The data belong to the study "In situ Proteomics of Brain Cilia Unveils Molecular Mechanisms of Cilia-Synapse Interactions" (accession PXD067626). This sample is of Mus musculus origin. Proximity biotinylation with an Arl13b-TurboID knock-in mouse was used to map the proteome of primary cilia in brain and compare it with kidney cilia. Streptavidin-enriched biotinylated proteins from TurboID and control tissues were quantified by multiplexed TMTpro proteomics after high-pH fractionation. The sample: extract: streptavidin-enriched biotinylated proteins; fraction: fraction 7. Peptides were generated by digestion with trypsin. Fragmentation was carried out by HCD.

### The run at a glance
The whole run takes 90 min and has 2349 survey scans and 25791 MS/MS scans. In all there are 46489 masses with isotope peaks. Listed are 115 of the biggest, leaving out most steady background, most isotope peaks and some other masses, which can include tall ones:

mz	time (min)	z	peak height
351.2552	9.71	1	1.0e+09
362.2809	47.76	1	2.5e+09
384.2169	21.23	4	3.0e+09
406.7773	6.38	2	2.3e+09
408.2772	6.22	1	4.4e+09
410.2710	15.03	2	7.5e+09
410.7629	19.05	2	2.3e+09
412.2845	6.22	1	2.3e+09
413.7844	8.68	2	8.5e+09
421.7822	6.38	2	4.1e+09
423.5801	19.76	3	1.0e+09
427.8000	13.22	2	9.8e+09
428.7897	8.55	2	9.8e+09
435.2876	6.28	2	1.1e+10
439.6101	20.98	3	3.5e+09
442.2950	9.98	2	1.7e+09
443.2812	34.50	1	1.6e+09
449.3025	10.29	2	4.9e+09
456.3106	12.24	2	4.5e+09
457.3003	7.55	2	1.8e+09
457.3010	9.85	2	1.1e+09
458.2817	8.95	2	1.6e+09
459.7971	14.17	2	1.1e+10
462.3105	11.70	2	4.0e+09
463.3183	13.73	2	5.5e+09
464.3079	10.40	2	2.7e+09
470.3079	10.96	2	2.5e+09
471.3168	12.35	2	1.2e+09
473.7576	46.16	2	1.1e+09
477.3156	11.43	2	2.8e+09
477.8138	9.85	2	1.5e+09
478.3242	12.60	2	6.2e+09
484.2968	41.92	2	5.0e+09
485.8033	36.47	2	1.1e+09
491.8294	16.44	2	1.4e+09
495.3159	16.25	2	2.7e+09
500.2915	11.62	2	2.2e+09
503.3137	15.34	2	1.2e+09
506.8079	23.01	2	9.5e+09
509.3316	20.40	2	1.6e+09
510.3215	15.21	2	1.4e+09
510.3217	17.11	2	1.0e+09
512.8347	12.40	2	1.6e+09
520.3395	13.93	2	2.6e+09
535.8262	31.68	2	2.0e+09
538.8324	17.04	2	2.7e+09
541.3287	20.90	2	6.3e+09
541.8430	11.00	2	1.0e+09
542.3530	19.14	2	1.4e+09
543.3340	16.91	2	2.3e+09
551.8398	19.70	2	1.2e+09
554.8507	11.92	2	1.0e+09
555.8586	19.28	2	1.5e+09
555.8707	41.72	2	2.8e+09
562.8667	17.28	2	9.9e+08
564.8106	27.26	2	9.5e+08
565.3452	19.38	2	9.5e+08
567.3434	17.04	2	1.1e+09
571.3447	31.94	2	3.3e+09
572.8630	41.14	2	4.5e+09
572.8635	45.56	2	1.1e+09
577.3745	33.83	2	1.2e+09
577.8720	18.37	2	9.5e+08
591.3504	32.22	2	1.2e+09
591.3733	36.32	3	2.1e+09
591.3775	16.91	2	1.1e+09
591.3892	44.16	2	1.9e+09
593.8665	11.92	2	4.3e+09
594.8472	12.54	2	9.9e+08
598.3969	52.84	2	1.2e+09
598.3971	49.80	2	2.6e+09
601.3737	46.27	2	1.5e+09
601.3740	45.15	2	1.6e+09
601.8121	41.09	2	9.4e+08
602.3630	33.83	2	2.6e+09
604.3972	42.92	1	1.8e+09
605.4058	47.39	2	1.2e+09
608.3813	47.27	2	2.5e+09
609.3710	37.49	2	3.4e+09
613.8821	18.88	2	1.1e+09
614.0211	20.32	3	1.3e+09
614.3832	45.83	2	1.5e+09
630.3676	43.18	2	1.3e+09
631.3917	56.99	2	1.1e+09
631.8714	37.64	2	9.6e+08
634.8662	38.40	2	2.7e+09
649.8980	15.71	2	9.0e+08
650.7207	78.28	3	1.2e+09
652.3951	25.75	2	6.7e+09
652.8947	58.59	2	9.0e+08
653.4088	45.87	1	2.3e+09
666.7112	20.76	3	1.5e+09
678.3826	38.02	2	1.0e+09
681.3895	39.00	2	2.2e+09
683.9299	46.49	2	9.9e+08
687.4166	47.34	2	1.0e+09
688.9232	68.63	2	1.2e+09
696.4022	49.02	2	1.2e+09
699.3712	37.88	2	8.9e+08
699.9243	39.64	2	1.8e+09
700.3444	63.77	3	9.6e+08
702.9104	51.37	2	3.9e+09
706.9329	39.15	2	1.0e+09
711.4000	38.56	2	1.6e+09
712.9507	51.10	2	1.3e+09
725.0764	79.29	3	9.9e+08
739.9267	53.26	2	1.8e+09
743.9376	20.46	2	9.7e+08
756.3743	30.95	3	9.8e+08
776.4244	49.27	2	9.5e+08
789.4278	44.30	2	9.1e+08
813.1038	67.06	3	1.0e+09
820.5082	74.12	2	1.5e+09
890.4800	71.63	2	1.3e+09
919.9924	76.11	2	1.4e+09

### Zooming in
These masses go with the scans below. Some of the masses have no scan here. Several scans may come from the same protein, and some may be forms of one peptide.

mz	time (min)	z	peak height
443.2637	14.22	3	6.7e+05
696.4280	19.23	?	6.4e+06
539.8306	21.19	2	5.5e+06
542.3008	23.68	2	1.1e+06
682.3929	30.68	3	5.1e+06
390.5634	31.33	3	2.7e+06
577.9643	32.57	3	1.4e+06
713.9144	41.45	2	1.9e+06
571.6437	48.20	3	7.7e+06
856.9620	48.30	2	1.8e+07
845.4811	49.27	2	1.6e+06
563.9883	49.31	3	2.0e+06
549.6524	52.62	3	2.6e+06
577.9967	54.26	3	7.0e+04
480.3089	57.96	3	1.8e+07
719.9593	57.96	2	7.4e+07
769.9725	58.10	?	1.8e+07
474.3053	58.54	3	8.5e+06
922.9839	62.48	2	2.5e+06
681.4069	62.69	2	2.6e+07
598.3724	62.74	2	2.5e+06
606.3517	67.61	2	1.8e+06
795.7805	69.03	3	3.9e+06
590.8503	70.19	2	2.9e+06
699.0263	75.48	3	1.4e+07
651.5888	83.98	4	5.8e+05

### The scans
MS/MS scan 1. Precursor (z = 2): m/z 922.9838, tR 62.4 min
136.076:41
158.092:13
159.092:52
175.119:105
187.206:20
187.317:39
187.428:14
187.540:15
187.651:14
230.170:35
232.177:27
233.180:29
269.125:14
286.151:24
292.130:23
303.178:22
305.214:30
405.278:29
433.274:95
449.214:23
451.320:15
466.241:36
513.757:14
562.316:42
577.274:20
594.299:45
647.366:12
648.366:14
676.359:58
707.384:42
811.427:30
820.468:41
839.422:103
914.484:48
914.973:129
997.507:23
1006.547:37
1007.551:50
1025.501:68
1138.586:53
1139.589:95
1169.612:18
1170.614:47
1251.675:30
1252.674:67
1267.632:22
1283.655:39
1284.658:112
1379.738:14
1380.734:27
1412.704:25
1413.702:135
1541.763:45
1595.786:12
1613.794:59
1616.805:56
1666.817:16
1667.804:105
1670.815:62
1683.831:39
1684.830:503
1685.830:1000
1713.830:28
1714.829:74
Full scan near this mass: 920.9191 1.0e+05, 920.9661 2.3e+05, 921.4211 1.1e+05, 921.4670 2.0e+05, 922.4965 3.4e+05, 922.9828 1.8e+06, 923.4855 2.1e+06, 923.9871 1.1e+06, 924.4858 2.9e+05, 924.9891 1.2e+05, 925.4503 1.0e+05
Top hit: (tmtpro)-QENYWLIQYQR, 0.99
Assignments:
136.08 Imm-Y
158.09 y(1)-NH3+
159.09 Imm-W
175.12 y(1)+
286.15 y(2)-NH3+
303.18 y(2)+
305.21 whole tag
405.28 a(1)+
433.27 b(1)+
449.21 y(3)-NH3+
466.24 y(3)+
562.32 b(2)+
577.27 y(4)-NH3+
594.30 y(4)+
648.37 a(3)+
676.36 b(3)+
707.38 y(5)+
811.43 a(4)+
820.47 y(6)+
839.42 b(4)+
997.51 a(5)+
1006.55 y(7)+
1025.50 b(5)+
1138.59 b(6)+
1169.61 y(8)+
1251.68 b(7)+
1283.66 y(9)+
1379.74 b(8)+
1412.70 y(10)+

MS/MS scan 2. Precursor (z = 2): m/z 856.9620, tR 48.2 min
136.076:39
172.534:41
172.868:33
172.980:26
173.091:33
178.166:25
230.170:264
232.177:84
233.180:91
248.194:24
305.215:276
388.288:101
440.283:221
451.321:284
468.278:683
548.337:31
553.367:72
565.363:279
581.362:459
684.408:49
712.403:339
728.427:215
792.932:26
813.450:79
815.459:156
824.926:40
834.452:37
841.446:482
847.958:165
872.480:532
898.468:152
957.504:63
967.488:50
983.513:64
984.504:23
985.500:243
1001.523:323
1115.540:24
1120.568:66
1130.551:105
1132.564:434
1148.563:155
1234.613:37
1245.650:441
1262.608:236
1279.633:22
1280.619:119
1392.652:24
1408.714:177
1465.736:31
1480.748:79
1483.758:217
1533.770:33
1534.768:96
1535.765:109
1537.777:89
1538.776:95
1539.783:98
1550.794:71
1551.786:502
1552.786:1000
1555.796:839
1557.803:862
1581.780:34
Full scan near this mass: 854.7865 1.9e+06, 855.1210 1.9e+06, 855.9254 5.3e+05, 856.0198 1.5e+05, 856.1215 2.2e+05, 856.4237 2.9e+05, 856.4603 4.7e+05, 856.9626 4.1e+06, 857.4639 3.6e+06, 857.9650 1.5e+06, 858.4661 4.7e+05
Top hit: (tmtpro)-YLMEGSYNK(tmtpro), 0.99
Assignments:
136.08 Imm-Y
305.22 whole tag
440.28 a(1)+
451.32 y(1)+
468.28 b(1)+
548.34 y(2)-NH3+
553.37 a(2)+
565.36 y(2)+
581.36 b(2)+
684.41 a(3)+
712.40 b(3)+
728.43 y(3)+
813.45 a(4)+
815.46 y(4)+
841.45 b(4)+
847.96 prec-H2O++
872.48 y(5)+
898.47 b(5)+
957.50 a(6)+
967.49 b(6)-H2O+
983.51 y(6)-H2O+
984.50 y(6)-NH3+
985.50 b(6)+
1001.52 y(6)+
1115.54 y(7)-NH3+
1120.57 a(7)+
1130.55 b(7)-H2O+
1132.56 y(7)+
1148.56 b(7)+
1234.61 a(8)+
1245.65 y(8)+
1262.61 b(8)+

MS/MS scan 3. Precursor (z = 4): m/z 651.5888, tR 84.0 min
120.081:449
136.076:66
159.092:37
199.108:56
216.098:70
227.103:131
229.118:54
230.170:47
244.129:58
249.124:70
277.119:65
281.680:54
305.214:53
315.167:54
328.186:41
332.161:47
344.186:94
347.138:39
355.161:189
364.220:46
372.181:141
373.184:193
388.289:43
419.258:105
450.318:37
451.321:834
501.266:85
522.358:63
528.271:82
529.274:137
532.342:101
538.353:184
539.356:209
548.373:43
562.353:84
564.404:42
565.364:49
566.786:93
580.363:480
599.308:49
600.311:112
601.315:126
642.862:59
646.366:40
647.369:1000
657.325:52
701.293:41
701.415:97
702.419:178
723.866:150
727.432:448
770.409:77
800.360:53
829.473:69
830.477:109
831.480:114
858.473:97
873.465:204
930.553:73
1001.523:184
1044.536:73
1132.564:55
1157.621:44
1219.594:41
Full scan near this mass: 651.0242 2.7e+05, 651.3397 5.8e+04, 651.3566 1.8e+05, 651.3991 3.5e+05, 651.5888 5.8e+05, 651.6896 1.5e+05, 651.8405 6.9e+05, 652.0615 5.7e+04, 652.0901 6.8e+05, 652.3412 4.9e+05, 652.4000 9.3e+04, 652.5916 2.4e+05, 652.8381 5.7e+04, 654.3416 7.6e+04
Top hit: (tmtpro)-NLDPEQMSQVLDAMFEK(tmtpro), 0.99
Assignments:
120.08 Imm-F
199.11 internal PE-CO
216.10 internal SQ
227.10 internal PE
229.12 internal LD
249.12 internal FE-CO
277.12 internal FE
281.68 y(2)-H2O++
305.21 whole tag
315.17 internal SQV
328.19 internal VLD
347.14 internal QMS
355.16 internal PEQ
364.22 y(3)++
419.26 b(1)+
451.32 y(1)+
532.34 b(2)+
562.35 y(2)-H2O+
580.36 y(2)+
647.37 b(3)+
701.29 internal PEQMSQ
727.43 y(3)+
858.47 y(4)+
873.47 b(5)+
1001.52 b(6)+
1044.54 y(6)+
1132.56 b(7)+
1157.62 y(7)+
1219.59 b(8)+

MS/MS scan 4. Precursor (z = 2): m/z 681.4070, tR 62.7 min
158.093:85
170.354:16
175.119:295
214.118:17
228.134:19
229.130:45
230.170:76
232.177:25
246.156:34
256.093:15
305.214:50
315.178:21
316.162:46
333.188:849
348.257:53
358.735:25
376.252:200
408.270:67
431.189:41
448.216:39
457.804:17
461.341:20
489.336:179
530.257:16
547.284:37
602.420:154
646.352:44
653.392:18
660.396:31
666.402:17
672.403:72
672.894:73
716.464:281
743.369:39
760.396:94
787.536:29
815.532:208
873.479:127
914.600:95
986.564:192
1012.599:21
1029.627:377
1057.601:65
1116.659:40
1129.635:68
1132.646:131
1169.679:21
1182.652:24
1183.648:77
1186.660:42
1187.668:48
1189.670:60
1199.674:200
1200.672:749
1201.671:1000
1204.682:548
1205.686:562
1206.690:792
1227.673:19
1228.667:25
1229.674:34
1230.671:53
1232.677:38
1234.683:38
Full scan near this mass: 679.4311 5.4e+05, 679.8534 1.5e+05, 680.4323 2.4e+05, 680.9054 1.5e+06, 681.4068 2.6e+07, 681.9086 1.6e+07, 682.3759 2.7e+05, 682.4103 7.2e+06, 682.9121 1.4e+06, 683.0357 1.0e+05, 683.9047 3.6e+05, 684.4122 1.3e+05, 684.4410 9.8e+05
Top hit: (tmtpro)-ALLNVVDSAR, 0.99
Assignments:
158.09 y(1)-NH3+
175.12 y(1)+
214.12 internal NV
228.13 internal LN
229.13 y(2)-NH3+
246.16 y(2)+
305.21 whole tag
315.18 y(3)-H2O+
316.16 y(3)-NH3+
333.19 y(3)+
348.26 a(1)+
376.25 b(1)+
431.19 y(4)-NH3+
448.22 y(4)+
461.34 a(2)+
489.34 b(2)+
530.26 y(5)-NH3+
547.28 y(5)+
602.42 b(3)+
646.35 y(6)+
672.40 prec-H2O++
672.89 prec-NH3++
716.46 b(4)+
743.37 y(7)-NH3+
760.40 y(7)+
787.54 a(5)+
815.53 b(5)+
873.48 y(8)+
914.60 b(6)+
986.56 y(9)+
1012.60 b(7)-NH3+
1029.63 b(7)+
1116.66 b(8)+
1169.68 b(9)-H2O+

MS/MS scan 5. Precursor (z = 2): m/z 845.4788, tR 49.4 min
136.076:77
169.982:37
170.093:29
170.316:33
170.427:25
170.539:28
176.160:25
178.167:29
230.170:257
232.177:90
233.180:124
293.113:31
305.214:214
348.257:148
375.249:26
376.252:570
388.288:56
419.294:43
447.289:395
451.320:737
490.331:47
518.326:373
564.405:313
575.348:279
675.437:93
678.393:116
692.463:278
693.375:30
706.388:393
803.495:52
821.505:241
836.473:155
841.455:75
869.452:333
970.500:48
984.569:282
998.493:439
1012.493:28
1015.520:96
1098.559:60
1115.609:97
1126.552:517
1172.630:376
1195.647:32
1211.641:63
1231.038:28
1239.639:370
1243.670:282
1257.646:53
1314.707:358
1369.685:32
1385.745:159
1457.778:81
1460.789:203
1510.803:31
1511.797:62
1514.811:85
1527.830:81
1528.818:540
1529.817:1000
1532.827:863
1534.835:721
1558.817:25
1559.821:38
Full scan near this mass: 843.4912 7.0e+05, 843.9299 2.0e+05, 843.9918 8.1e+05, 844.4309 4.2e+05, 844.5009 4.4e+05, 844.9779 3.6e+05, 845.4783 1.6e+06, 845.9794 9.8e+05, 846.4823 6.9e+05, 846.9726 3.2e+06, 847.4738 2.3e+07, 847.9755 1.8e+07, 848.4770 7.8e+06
Top hit: (tmtpro)-AAAGMYEQLK(tmtpro), 0.99
Assignments:
136.08 Imm-Y
293.11 internal YE
305.21 whole tag
348.26 a(1)+
376.25 b(1)+
419.29 a(2)+
447.29 b(2)+
451.32 y(1)+
490.33 a(3)+
518.33 b(3)+
564.41 y(2)+
575.35 b(4)+
675.44 y(3)-NH3+
678.39 a(5)+
692.46 y(3)+
706.39 b(5)+
803.50 y(4)-H2O+
821.51 y(4)+
836.47 prec-H2O++
841.46 a(6)+
869.45 b(6)+
970.50 a(7)+
984.57 y(5)+
998.49 b(7)+
1098.56 a(8)+
1115.61 y(6)+
1126.55 b(8)+
1172.63 y(7)+
1211.64 a(9)+
1239.64 b(9)+
1243.67 y(8)+
1314.71 y(9)+

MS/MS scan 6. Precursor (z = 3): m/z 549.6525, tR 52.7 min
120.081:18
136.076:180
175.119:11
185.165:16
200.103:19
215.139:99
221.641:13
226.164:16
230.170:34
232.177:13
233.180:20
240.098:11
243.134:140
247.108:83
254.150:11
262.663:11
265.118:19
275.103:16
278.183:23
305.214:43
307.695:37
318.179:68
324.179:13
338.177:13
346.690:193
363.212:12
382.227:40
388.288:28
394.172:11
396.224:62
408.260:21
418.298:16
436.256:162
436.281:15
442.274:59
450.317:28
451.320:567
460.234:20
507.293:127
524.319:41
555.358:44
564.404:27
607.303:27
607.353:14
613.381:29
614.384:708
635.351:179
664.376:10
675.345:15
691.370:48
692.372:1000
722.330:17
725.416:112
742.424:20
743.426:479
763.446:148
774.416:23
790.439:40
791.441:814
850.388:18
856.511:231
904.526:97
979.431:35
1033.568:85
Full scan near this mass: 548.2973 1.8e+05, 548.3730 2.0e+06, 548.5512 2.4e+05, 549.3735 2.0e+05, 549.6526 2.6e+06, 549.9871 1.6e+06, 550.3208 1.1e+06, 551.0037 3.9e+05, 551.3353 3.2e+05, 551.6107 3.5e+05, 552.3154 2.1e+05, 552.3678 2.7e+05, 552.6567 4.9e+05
Top hit: (tmtpro)-MAQGVIEYK(tmtpro), 0.70 / (tmtpro)-MAQGVLEYK(tmtpro), 0.30
I/L variants: identical fragment masses.
Assignments for the first candidate:
136.08 Imm-Y
200.10 internal AQ
215.14 internal IE-CO
226.16 y(1)++
243.13 internal IE
305.21 whole tag
307.70 y(2)++
363.21 y(3)-H2O++
408.26 a(1)+
436.26 b(1)+
451.32 y(1)+
507.29 b(2)+
607.35 a(3)+
614.38 y(2)+
635.35 b(3)+
664.38 a(4)+
675.35 b(4)-NH3+
692.37 b(4)+
725.42 y(3)-H2O+
743.43 y(3)+
763.45 a(5)+
774.42 b(5)-NH3+
791.44 b(5)+
856.51 y(4)+
904.53 b(6)+
1033.57 b(7)+

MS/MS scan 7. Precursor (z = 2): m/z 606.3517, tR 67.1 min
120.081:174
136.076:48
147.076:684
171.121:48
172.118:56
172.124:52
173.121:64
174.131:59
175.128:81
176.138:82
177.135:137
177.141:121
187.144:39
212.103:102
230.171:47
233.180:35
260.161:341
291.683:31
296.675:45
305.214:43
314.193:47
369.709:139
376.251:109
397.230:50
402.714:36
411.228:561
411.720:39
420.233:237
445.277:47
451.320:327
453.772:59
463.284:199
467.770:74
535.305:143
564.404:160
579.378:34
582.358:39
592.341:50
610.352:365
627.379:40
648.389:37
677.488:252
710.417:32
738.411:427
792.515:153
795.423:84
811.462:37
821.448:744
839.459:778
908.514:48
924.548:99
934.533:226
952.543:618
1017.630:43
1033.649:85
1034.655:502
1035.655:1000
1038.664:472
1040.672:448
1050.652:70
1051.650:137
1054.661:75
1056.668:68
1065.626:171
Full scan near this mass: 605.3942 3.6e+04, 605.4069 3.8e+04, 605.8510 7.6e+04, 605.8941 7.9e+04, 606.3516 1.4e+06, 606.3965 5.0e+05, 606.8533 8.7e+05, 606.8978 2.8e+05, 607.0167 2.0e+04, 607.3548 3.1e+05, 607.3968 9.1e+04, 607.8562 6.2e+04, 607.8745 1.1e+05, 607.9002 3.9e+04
Top hit: (tmtpro)-ASFQTLIQ, 0.99
Assignments:
120.08 Imm-F
147.08 y(1)+
260.16 y(2)+
305.21 whole tag
376.25 b(1)+
445.28 b(2)-H2O+
463.28 b(2)+
582.36 a(3)+
592.34 b(3)-H2O+
610.35 b(3)+
710.42 a(4)+
738.41 b(4)+
811.46 a(5)+
821.45 b(5)-H2O+
839.46 b(5)+
924.55 a(6)+
934.53 b(6)-H2O+
952.54 b(6)+
1065.63 b(7)+

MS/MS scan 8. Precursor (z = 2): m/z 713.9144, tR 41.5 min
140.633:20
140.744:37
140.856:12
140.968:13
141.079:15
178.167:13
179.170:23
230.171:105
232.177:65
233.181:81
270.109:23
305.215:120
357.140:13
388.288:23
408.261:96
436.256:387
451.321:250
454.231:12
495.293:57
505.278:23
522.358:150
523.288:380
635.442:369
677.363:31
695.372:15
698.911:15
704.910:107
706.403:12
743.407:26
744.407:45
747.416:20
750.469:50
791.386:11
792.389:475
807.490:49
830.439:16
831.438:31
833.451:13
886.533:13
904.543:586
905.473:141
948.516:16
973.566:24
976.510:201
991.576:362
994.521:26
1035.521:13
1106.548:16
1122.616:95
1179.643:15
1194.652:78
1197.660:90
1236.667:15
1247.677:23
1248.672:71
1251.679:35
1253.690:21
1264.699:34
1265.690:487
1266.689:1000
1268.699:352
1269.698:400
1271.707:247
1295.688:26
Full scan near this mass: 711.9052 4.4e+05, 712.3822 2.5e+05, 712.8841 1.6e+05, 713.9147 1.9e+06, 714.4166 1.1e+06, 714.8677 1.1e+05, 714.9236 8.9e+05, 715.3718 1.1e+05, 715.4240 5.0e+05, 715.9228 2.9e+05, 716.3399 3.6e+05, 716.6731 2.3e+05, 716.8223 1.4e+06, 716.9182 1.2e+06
Top hit: (tmtpro)-MSPGDLAK(tmtpro), 0.99
Assignments:
270.11 internal PGD
305.22 whole tag
357.14 internal SPGD
408.26 a(1)+
436.26 b(1)+
451.32 y(1)+
454.23 internal PGDLA
495.29 a(2)+
505.28 b(2)-H2O+
522.36 y(2)+
523.29 b(2)+
635.44 y(3)+
677.36 b(4)+
704.91 prec-H2O++
750.47 y(4)+
792.39 b(5)+
807.49 y(5)+
886.53 y(6)-H2O+
904.54 y(6)+
905.47 b(6)+
948.52 a(7)+
973.57 y(7)-H2O+
976.51 b(7)+
991.58 y(7)+

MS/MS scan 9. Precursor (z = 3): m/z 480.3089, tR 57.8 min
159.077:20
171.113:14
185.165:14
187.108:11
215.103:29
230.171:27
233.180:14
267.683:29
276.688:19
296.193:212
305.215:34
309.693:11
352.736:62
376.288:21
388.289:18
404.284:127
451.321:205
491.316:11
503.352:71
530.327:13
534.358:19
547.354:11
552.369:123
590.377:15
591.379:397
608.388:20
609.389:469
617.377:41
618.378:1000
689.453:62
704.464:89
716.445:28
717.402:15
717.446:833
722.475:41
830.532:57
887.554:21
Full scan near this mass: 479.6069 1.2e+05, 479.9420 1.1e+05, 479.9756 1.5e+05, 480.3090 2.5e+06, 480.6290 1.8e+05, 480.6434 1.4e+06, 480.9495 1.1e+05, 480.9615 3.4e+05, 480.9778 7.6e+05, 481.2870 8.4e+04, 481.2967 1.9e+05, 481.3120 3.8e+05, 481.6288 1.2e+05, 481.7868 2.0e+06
Top hit: (tmtpro)-VVDVIGTK(tmtpro), 0.99
Assignments:
159.08 internal GT
171.11 internal IG
187.11 internal VD-CO
215.10 internal VD
267.68 y(2)-H2O++
276.69 y(2)++
296.19 y(3)-H2O++
305.22 whole tag
352.74 y(4)-H2O++
376.29 a(1)+
404.28 b(1)+
451.32 y(1)+
503.35 b(2)+
534.36 y(2)-H2O+
552.37 y(2)+
591.38 y(3)-H2O+
609.39 y(3)+
618.38 b(3)+
689.45 a(4)+
704.46 y(4)-H2O+
717.45 b(4)+
722.48 y(4)+
830.53 b(5)+
887.55 b(6)+

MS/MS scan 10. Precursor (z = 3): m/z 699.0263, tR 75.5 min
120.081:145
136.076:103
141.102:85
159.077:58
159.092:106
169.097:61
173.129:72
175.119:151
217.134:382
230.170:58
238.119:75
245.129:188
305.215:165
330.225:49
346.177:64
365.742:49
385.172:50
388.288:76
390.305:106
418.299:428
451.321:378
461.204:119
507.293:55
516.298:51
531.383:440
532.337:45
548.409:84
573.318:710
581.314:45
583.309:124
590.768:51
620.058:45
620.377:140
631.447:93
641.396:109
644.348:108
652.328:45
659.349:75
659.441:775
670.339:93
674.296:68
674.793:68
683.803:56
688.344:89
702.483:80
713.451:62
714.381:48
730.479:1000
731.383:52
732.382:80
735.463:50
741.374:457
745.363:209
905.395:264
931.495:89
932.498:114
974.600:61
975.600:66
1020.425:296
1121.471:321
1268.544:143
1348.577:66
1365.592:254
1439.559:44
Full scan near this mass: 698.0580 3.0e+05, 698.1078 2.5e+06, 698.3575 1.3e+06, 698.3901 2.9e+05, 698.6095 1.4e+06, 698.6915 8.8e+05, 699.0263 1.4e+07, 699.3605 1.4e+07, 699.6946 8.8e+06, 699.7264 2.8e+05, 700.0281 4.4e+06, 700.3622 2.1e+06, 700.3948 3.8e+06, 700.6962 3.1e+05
Top hit: (tmtpro)-LLQAPFTDC(cam)GDGPMLR, 0.99
Assignments:
120.08 Imm-F
141.10 internal AP-CO
169.10 internal AP
175.12 y(1)+
217.13 internal PF-CO
245.13 internal PF
305.22 whole tag
346.18 internal PFT
390.31 a(1)+
418.30 b(1)+
461.20 internal PFTD
516.30 y(4)+
531.38 b(2)+
573.32 y(5)+
631.45 a(3)+
659.44 b(3)+
670.34 y(6)-H2O+
674.30 y(12)-H2O++
674.79 y(12)-NH3++
688.34 y(6)+
702.48 a(4)+
713.45 b(4)-NH3+
730.48 b(4)+
745.36 y(7)+
905.40 y(8)+
974.60 b(6)+
975.60 b(6)+ isotope
1020.43 y(9)+
1121.47 y(10)+
1268.54 y(11)+
1348.58 y(12)-NH3+
1365.59 y(12)+

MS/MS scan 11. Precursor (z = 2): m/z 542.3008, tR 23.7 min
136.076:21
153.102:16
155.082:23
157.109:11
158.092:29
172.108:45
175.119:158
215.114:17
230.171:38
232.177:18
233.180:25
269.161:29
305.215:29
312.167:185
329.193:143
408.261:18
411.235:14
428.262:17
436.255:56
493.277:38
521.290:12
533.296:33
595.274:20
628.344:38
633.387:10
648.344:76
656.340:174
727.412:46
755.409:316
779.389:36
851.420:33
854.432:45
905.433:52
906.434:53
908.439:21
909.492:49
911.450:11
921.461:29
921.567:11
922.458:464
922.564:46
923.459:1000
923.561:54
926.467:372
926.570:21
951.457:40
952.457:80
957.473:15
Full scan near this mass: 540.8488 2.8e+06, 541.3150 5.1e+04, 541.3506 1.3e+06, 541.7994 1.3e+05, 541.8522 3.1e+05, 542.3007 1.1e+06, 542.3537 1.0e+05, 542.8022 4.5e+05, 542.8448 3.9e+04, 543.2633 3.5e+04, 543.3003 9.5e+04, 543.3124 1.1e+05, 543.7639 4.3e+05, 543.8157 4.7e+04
Top hit: (tmtpro)-MGYVPGR, 0.99
Assignments:
136.08 Imm-Y
157.11 y(1)-H2O+
158.09 y(1)-NH3+
175.12 y(1)+
215.11 y(2)-NH3+
305.22 whole tag
312.17 y(3)-NH3+
329.19 y(3)+
408.26 a(1)+
411.24 y(4)-NH3+
428.26 y(4)+
436.26 b(1)+
493.28 b(2)+
533.30 prec-H2O++
628.34 a(3)+
648.34 y(6)+
656.34 b(3)+
727.41 a(4)+
755.41 b(4)+

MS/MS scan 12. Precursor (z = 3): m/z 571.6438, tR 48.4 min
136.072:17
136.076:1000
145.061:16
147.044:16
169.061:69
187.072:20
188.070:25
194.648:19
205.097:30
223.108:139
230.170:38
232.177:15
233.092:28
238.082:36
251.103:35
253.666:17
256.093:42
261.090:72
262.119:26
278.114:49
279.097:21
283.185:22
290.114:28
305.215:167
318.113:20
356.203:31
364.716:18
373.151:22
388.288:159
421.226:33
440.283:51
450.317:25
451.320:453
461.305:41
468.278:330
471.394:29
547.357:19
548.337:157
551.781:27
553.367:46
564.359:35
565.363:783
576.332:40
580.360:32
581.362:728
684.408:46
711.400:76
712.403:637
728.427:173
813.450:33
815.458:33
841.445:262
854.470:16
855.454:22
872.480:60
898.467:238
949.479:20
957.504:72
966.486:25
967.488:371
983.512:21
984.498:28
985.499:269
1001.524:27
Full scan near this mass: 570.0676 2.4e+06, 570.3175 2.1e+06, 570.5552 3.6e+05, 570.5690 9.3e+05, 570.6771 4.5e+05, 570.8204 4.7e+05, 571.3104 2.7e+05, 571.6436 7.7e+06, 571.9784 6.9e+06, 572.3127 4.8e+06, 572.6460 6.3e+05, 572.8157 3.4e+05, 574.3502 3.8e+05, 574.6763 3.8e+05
Same neutral mass as scan 2, at another charge and at about the same time. The peaks in common include that scan's b(5)+, b(6)+, y(1)+, y(2)+, y(3)+, y(4)+, y(5)+ and y(6)+.
Top hit: (tmtpro)-YLMEGSYNK(tmtpro), 0.99
Assignments:
136.08 Imm-Y
145.06 internal GS
169.06 internal EG-H2O
187.07 internal EG
223.11 internal SY-CO
233.09 internal SY-H2O
251.10 internal SY
261.09 internal ME
278.11 internal YN
283.19 y(2)++
305.22 whole tag
318.11 internal MEG
356.20 y(3)-NH3++
364.72 y(3)++
440.28 a(1)+
451.32 y(1)+
468.28 b(1)+
547.36 y(2)-H2O+
548.34 y(2)-NH3+
553.37 a(2)+
565.36 y(2)+
581.36 b(2)+
684.41 a(3)+
711.40 y(3)-NH3+
712.40 b(3)+
728.43 y(3)+
813.45 a(4)+
815.46 y(4)+
841.45 b(4)+
854.47 y(5)-H2O+
855.45 y(5)-NH3+
872.48 y(5)+
898.47 b(5)+
957.50 a(6)+
967.49 b(6)-H2O+
983.51 y(6)-H2O+
984.50 y(6)-NH3+
985.50 b(6)+
1001.52 y(6)+

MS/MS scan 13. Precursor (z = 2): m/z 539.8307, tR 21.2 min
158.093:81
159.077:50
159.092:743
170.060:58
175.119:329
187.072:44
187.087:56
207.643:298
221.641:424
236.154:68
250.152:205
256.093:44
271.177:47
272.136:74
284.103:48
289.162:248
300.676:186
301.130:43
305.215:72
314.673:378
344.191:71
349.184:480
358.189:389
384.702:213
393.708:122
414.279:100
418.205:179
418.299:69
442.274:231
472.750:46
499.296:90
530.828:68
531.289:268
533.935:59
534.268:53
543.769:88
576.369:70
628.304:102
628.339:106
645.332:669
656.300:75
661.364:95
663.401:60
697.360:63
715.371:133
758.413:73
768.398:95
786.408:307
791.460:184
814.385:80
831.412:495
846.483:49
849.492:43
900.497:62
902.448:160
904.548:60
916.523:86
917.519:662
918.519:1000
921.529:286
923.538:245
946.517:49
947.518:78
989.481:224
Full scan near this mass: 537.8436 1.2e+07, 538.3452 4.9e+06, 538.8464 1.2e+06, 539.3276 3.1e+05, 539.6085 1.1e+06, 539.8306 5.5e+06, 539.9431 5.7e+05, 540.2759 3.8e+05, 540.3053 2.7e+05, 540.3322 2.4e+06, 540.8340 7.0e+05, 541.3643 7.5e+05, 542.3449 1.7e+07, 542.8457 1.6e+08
Top hit: (tmtpro)-LSASQIR, 0.90
Assignments:
158.09 y(1)-NH3+
175.12 y(1)+
271.18 y(2)-NH3+
305.22 whole tag
418.30 b(1)+
530.83 prec-H2O++
576.37 b(3)+
661.36 y(6)+
663.40 b(4)+
791.46 b(5)+
904.55 b(6)+

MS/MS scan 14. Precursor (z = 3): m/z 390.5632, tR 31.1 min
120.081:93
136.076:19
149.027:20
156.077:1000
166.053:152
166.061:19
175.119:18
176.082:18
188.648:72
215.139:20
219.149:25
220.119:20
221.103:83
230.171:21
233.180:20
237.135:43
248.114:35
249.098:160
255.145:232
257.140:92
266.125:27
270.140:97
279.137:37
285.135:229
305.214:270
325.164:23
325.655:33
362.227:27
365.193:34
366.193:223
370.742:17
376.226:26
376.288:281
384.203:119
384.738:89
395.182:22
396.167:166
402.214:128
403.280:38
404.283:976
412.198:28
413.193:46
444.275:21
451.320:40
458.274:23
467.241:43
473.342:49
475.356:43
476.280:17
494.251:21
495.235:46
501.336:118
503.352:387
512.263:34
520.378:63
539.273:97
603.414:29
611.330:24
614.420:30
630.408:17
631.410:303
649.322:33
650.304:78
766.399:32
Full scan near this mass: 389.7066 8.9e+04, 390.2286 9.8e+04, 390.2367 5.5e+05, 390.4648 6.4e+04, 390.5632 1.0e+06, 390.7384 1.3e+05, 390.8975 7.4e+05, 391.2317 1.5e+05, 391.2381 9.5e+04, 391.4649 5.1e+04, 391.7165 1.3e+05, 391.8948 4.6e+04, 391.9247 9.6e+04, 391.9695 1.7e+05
Top hit: (tmtpro)-VVQHFVH, 0.99
Assignments:
120.08 Imm-F
156.08 y(1)+
237.14 y(2)-H2O+
255.15 y(2)+
257.14 internal HF-CO
266.13 internal QH
270.14 y(4)++
285.14 internal HF
305.21 whole tag
325.66 y(5)-NH3++
365.19 internal VQH
376.23 b(4)-NH3++
376.29 a(1)+
384.20 y(3)-H2O+
384.74 b(4)++
402.21 y(3)+
404.28 b(1)+
413.19 internal QHF
458.27 b(5)++
475.36 a(2)+
503.35 b(2)+
512.26 internal VQHF
539.27 y(4)+
603.41 a(3)+
631.41 b(3)+
650.30 y(5)-NH3+
766.40 y(6)+

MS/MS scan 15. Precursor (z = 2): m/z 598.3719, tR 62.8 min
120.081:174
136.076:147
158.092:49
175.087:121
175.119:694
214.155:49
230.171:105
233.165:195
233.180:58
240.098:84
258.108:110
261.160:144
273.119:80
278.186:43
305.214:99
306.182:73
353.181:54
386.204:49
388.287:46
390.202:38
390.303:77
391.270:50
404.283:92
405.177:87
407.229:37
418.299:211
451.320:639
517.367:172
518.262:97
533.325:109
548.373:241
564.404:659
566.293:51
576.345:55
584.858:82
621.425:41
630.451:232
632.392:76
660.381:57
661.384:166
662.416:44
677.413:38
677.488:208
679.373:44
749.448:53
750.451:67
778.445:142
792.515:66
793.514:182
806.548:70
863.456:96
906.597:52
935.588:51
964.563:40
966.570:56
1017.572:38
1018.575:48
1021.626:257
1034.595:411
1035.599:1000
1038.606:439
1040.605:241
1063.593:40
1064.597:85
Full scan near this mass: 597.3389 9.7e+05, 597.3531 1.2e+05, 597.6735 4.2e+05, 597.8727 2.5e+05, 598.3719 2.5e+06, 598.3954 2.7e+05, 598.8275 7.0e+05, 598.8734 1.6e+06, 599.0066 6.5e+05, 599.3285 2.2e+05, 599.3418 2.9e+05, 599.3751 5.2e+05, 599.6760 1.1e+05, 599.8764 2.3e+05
Top hit: (tmtpro)-IVIYIDR, 0.90 / (tmtpro)-LVLYIDR, 0.10
I/L variants: identical fragment masses.
Assignments for the first candidate:
136.08 Imm-Y
158.09 y(1)-NH3+
175.12 y(1)+
273.12 y(2)-NH3+
305.21 whole tag
386.20 y(3)-NH3+
390.30 a(1)+
418.30 b(1)+
517.37 b(2)+
566.29 y(4)+
630.45 b(3)+
679.37 y(5)+
778.45 y(6)+
793.51 b(4)+
906.60 b(5)+
1021.63 b(6)+

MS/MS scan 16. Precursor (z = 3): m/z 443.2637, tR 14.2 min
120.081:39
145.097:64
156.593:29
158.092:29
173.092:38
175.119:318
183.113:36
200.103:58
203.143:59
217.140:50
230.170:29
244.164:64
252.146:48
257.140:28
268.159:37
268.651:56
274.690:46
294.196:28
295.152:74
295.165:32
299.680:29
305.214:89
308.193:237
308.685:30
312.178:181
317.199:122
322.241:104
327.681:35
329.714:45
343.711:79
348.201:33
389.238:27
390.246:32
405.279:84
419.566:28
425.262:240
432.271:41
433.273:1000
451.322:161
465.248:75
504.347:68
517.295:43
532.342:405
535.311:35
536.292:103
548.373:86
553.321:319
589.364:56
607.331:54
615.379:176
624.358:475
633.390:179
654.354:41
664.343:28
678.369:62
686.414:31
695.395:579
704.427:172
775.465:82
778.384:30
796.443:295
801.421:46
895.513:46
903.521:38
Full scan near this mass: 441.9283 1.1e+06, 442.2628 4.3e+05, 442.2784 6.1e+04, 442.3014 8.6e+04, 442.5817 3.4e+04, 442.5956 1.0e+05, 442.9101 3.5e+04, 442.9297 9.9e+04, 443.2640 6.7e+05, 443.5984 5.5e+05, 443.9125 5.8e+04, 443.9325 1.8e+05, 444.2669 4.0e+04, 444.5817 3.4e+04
Top hit: (tmtpro)-QVTAAQLHR, 0.99
Assignments:
145.10 internal TA-CO
156.59 y(2)++
158.09 y(1)-NH3+
173.09 internal TA
175.12 y(1)+
200.10 internal AQ
268.65 y(4)-NH3++
295.15 y(2)-NH3+
305.21 whole tag
312.18 y(2)+
348.20 y(6)++
405.28 a(1)+
425.26 y(3)+
433.27 b(1)+
504.35 a(2)+
532.34 b(2)+
535.31 y(4)-H2O+
536.29 y(4)-NH3+
553.32 y(4)+
607.33 y(5)-NH3+
615.38 b(3)-H2O+
624.36 y(5)+
633.39 b(3)+
678.37 y(6)-NH3+
686.41 b(4)-H2O+
695.40 y(6)+
704.43 b(4)+
775.47 b(5)+
796.44 y(7)+
895.51 y(8)+
903.52 b(6)+

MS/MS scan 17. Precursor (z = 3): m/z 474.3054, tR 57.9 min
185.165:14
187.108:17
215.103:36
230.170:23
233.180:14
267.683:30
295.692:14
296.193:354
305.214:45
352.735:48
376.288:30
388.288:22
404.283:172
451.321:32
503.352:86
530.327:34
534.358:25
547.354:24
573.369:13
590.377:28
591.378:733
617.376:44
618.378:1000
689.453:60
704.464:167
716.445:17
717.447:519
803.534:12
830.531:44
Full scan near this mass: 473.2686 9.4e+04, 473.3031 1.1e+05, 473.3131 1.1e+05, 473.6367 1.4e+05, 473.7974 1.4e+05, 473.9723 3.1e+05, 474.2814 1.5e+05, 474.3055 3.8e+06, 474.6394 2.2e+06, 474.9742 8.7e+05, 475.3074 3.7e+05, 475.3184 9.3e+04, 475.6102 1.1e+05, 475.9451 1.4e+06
Compared with scan 9, the neutral mass is about 18.01 Da lighter. The peaks in common include scan 9's b(1)+, b(2)+, b(3)+, b(4)+, b(5)+ and y(1)+. Moved by the same mass, divided by the ion's charge: scan 9's y(2)+ to 534.36, y(2)++ to 267.68, y(3)+ to 591.38, y(4)+ to 704.46.
Top hit: (tmtpro)-VVDVIGT(-h2o)K(tmtpro), 0.90
Assignments:
187.11 internal VD-CO
215.10 internal VD
267.68 y(2)++
296.19 y(3)++
305.21 whole tag
352.74 y(4)++
376.29 a(1)+
404.28 b(1)+
451.32 y(1)+
503.35 b(2)+
534.36 y(2)+
573.37 y(3)-H2O+
591.38 y(3)+
618.38 b(3)+
689.45 a(4)+
704.46 y(4)+
717.45 b(4)+
803.53 y(5)+
830.53 b(5)+

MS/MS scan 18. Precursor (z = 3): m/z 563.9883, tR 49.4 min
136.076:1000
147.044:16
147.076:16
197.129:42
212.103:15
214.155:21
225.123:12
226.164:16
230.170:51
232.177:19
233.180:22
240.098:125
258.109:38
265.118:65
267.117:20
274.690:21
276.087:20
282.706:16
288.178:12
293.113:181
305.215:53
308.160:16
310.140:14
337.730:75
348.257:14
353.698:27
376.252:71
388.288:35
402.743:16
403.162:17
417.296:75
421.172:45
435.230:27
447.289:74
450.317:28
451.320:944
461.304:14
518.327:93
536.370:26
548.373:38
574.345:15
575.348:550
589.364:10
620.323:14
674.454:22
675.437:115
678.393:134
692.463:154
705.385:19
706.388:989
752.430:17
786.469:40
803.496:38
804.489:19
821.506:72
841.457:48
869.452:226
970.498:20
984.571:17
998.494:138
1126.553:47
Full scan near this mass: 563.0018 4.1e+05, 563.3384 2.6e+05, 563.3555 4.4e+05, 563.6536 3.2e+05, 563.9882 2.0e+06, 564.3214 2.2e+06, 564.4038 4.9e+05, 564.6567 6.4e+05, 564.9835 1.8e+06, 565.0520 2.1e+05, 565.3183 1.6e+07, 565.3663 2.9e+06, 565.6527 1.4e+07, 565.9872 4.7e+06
The same neutral mass as scan 5, at another charge and at about the same time. The peaks in common include that scan's b(5)+, b(6)+, b(7)+, b(8)+, y(1)+, y(3)+, y(4)+ and y(5)+.
Top hit: (tmtpro)-AAAGMYEQLK(tmtpro), 0.99
Assignments:
136.08 Imm-Y
226.16 y(1)++
240.10 internal EQ-H2O
258.11 internal EQ
265.12 internal YE-CO
282.71 y(2)++
293.11 internal YE
305.22 whole tag
348.26 a(1)+
376.25 b(1)+
402.74 y(4)-NH3++
403.16 internal YEQ-H2O
421.17 internal YEQ
447.29 b(2)+
451.32 y(1)+
518.33 b(3)+
575.35 b(4)+
674.45 y(3)-H2O+
675.44 y(3)-NH3+
678.39 a(5)+
692.46 y(3)+
706.39 b(5)+
803.50 y(4)-H2O+
821.51 y(4)+
841.46 a(6)+
869.45 b(6)+
970.50 a(7)+
984.57 y(5)+
998.49 b(7)+
1126.55 b(8)+

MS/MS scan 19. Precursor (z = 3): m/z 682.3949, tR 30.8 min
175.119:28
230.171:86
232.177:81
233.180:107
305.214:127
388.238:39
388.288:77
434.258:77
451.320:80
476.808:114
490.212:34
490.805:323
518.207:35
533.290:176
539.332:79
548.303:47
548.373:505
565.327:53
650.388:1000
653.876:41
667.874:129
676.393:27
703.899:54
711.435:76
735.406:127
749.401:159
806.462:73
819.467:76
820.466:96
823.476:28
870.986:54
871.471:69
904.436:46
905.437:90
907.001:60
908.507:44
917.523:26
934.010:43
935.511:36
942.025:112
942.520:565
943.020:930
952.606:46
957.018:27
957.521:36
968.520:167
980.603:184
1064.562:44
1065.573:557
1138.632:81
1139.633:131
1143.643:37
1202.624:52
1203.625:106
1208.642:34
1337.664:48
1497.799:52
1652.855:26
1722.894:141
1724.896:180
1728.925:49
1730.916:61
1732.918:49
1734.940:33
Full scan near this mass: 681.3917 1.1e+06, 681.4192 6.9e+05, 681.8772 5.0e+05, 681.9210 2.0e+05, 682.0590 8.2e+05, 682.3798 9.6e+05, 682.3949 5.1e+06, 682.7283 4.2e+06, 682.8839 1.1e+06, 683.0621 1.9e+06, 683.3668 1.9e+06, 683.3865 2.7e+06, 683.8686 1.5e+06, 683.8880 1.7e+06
Top hit: (tmtpro)-ENK(tmtpro)PPC(cam)YPK(tmtpro), 0.99
Assignments:
305.21 whole tag
434.26 b(1)+
451.32 y(1)+
490.81 b(3)++
518.21 internal PPC(cam)Y
533.29 y(6)++
539.33 b(4)++
548.30 b(2)+
548.37 y(2)+
667.87 b(6)++
676.39 prec-H2O+++
711.44 y(3)+
749.40 b(7)++
806.46 y(8)++
871.47 y(4)+
952.61 a(3)+
968.52 y(5)+
980.60 b(3)+
1065.57 y(6)+
1497.80 b(7)+

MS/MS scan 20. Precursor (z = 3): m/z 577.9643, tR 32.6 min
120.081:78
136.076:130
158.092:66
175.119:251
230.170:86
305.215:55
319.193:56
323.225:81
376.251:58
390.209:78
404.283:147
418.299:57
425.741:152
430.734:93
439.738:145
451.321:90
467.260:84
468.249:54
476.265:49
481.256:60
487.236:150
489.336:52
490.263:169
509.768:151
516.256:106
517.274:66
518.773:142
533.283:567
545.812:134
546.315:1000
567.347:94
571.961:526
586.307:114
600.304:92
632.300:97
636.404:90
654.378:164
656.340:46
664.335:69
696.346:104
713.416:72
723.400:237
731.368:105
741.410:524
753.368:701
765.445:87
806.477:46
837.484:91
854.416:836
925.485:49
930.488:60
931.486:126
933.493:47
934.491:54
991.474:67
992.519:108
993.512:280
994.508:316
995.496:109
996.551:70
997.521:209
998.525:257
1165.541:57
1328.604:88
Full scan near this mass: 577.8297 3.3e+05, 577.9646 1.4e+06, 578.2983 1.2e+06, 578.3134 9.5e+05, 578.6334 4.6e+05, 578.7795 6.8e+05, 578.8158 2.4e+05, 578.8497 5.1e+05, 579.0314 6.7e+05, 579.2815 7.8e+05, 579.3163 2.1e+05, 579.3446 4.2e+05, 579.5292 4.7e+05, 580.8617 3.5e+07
Top hit: (tmtpro)-VYSSHTGYPGGFR, 0.99
Assignments:
120.08 Imm-F
136.08 Imm-Y
158.09 y(1)-NH3+
175.12 y(1)+
305.22 whole tag
404.28 b(1)+
430.73 b(5)-H2O++
439.74 b(5)++
481.26 b(6)-H2O++
487.24 y(9)-H2O++
490.26 b(6)++
509.77 b(7)-H2O++
516.26 y(5)-NH3+
518.77 b(7)++
533.28 y(5)+
567.35 b(2)+
571.96 prec-H2O+++
600.30 b(8)++
654.38 b(3)+
696.35 y(6)+
713.42 a(4)+
723.40 b(4)-H2O+
741.41 b(4)+
753.37 y(7)+
854.42 y(8)+
991.47 y(9)+
1165.54 y(11)+
1328.60 y(12)+

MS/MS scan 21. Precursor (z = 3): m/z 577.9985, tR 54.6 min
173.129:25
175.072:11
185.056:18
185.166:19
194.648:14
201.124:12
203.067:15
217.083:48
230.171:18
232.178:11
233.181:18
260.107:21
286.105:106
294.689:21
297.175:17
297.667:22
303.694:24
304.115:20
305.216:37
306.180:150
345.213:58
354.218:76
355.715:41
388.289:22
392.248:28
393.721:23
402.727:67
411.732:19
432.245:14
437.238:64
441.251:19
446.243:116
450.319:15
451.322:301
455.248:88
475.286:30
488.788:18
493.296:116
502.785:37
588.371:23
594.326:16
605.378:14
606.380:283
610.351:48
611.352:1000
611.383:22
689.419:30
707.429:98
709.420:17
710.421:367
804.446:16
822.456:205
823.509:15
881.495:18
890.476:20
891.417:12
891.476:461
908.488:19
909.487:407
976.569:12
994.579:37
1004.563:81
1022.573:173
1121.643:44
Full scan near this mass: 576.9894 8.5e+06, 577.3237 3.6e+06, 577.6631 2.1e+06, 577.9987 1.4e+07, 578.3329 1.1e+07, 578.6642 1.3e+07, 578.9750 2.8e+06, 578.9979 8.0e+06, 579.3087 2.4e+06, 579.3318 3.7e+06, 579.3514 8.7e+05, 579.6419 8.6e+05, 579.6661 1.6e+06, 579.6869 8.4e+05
Top hit: (tmtpro)-STLTDSLVC(cam)K(tmtpro), 0.99
Assignments:
173.13 internal SL-CO
175.07 internal DS-CO
185.06 internal DS-H2O
201.12 internal SL
203.07 internal DS
217.08 internal TD
260.11 internal VC(cam)
286.11 internal TDS-H2O
297.67 y(2)-NH3++
304.12 internal TDS
305.22 whole tag
306.18 y(2)++
355.72 y(3)++
392.25 b(1)+
451.32 y(1)+
475.29 b(2)-H2O+
493.30 b(2)+
588.37 b(3)-H2O+
594.33 y(2)-NH3+
606.38 b(3)+
611.35 y(2)+
689.42 b(4)-H2O+
707.43 b(4)+
710.42 y(3)+
804.45 b(5)-H2O+
822.46 b(5)+
823.51 y(4)+
881.50 a(6)+
891.48 b(6)-H2O+
909.49 b(6)+
994.58 a(7)+
1004.56 b(7)-H2O+
1022.57 b(7)+
1121.64 b(8)+

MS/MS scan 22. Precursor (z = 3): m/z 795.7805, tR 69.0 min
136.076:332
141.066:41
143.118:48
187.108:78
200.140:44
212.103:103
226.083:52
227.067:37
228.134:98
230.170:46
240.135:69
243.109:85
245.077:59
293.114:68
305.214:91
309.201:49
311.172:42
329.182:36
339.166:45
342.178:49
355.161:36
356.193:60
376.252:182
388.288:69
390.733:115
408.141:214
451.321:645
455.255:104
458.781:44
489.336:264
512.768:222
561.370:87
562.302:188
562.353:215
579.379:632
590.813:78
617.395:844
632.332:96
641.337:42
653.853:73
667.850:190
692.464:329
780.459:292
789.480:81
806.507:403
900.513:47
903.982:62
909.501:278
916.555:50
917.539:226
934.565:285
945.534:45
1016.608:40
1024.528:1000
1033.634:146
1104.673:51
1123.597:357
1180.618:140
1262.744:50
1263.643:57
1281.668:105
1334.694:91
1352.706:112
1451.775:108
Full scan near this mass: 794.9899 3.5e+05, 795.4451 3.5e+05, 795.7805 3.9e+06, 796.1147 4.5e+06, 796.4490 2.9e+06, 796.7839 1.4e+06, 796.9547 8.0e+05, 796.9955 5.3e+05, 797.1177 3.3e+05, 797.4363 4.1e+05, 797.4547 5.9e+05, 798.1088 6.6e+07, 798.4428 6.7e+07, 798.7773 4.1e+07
Top hit: (tmtpro)-ALQYEDVGTAVQNLQK(tmtpro), 0.99
Assignments:
136.08 Imm-Y
200.14 internal VQ-CO
227.07 internal ED-H2O
228.13 internal VQ
243.11 internal QN
245.08 internal ED
293.11 internal YE
305.21 whole tag
329.18 internal VGTA
342.18 internal VQN
356.19 internal QNL
376.25 b(1)+
408.14 internal YED
451.32 y(1)+
489.34 b(2)+
561.37 y(2)-H2O+
562.35 y(2)-NH3+
579.38 y(2)+
617.40 b(3)+
692.46 y(3)+
780.46 b(4)+
789.48 y(4)-NH3+
806.51 y(4)+
909.50 b(5)+
917.54 y(5)-NH3+
934.57 y(5)+
1016.61 y(6)-NH3+
1024.53 b(6)+
1033.63 y(6)+
1104.67 y(7)+
1123.60 b(7)+
1180.62 b(8)+
1262.74 y(9)+
1281.67 b(9)+
1334.69 b(10)-H2O+
1352.71 b(10)+
1451.78 b(11)+

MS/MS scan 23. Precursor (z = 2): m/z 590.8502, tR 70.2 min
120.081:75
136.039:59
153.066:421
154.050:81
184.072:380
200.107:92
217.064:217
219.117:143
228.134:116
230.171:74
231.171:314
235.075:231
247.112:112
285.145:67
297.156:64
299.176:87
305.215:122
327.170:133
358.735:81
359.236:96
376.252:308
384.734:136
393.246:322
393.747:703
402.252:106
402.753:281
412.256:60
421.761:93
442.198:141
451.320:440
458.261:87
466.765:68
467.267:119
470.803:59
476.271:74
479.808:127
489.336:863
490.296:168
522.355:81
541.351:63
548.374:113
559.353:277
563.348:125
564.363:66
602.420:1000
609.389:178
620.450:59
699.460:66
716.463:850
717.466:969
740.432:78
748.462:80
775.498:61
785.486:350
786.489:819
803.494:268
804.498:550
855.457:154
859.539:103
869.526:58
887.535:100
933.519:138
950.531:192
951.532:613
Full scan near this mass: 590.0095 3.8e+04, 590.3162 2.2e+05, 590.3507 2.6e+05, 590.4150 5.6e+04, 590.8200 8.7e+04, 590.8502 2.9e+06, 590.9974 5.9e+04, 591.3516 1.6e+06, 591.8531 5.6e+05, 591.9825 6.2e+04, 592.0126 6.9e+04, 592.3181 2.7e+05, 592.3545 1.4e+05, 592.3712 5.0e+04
Top hit: unidentified

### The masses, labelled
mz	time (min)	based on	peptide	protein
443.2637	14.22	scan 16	(tmtpro)-QVTAAQLHR	Mrpl13
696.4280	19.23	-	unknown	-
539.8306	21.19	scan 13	(tmtpro)-LSASQIR	Usp8
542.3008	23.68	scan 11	(tmtpro)-MGYVPGR	Tfip11
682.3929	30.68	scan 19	(tmtpro)-ENK(tmtpro)PPC(cam)YPK(tmtpro)	Usp8
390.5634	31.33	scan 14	(tmtpro)-VVQHFVH	Itpr1 (or a close relative)
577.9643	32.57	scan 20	(tmtpro)-VYSSHTGYPGGFR	Mrpl13
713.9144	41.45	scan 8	(tmtpro)-MSPGDLAK(tmtpro)	Lrsam1
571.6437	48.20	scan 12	(tmtpro)-YLMEGSYNK(tmtpro)	Psmd8
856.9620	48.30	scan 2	(tmtpro)-YLMEGSYNK(tmtpro)	Psmd8
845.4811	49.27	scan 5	(tmtpro)-AAAGMYEQLK(tmtpro)	Psmd8
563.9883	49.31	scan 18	(tmtpro)-AAAGMYEQLK(tmtpro)	Psmd8
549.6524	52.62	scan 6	(tmtpro)-MAQGVIEYK(tmtpro) (I or L uncertain)	Pdk2 (or a close relative)
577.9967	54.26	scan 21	(tmtpro)-STLTDSLVC(cam)K(tmtpro)	Eef2
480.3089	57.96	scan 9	(tmtpro)-VVDVIGTK(tmtpro)	Prkar2b
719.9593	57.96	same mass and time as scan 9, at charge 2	(tmtpro)-VVDVIGTK(tmtpro)	Prkar2b
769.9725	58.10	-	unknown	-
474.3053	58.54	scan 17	(tmtpro)-VVDVIGT(-h2o)K(tmtpro)	Prkar2b
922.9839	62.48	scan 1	(tmtpro)-QENYWLIQYQR	Lrsam1
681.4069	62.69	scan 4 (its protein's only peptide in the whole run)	(tmtpro)-ALLNVVDSAR	Pld3 (rests on one peptide)
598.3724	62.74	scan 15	(tmtpro)-IVIYIDR	Tfip11 (or a close relative)
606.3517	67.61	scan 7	(tmtpro)-ASFQTLIQ	Itpr1
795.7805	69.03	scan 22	(tmtpro)-ALQYEDVGTAVQNLQK(tmtpro)	Vta1
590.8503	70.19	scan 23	unknown	-
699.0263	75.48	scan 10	(tmtpro)-LLQAPFTDC(cam)GDGPMLR	Itpr1
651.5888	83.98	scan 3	(tmtpro)-NLDPEQMSQVLDAMFEK(tmtpro)	Prkar2b

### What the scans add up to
- Scans 1 and 8: 2 peptides of E3 ubiquitin-protein ligase LRSAM1 (Lrsam1, Q80ZI6). These scans cover residues 544-554 and 603-610 of its 727 residues.
- Scans 2, 5, 12 and 18: 2 peptides of 26S proteasome non-ATPase regulatory subunit 8 (Psmd8, Q9CX56). These scans cover residues 93-102 and 238-246 of its 353 residues.
- Scans 3, 9 and 17: 2 peptides of cAMP-dependent protein kinase type II-beta regulatory subunit (Prkar2b, P31324). These scans cover residues 155-171 and 286-293 of its 416 residues.
- Scans 7, 10 and 14: 3 peptides of Inositol 1,4,5-trisphosphate-gated calcium channel ITPR1 (Itpr1, P11881). These scans cover residues 522-537, 1291-1297 and 1349-1356 of its 2749 residues. 1 of the peptides could also come from a close relative.
- Scans 11 and 15: 2 peptides of Tuftelin-interacting protein 11 (Tfip11, Q9ERA6). These scans cover residues 161-167 and 808-814 of its 838 residues. 1 of the peptides could also come from a close relative.
- Scans 13 and 19: 2 peptides of Ubiquitin carboxyl-terminal hydrolase 8 (Usp8, Q80U87). These scans cover residues 705-713 and 719-725 of its 1080 residues.
- Scans 16 and 20: 2 peptides of Large ribosomal subunit protein uL13m (Mrpl13, Q9D1P0). These scans cover residues 76-97 of its 178 residues.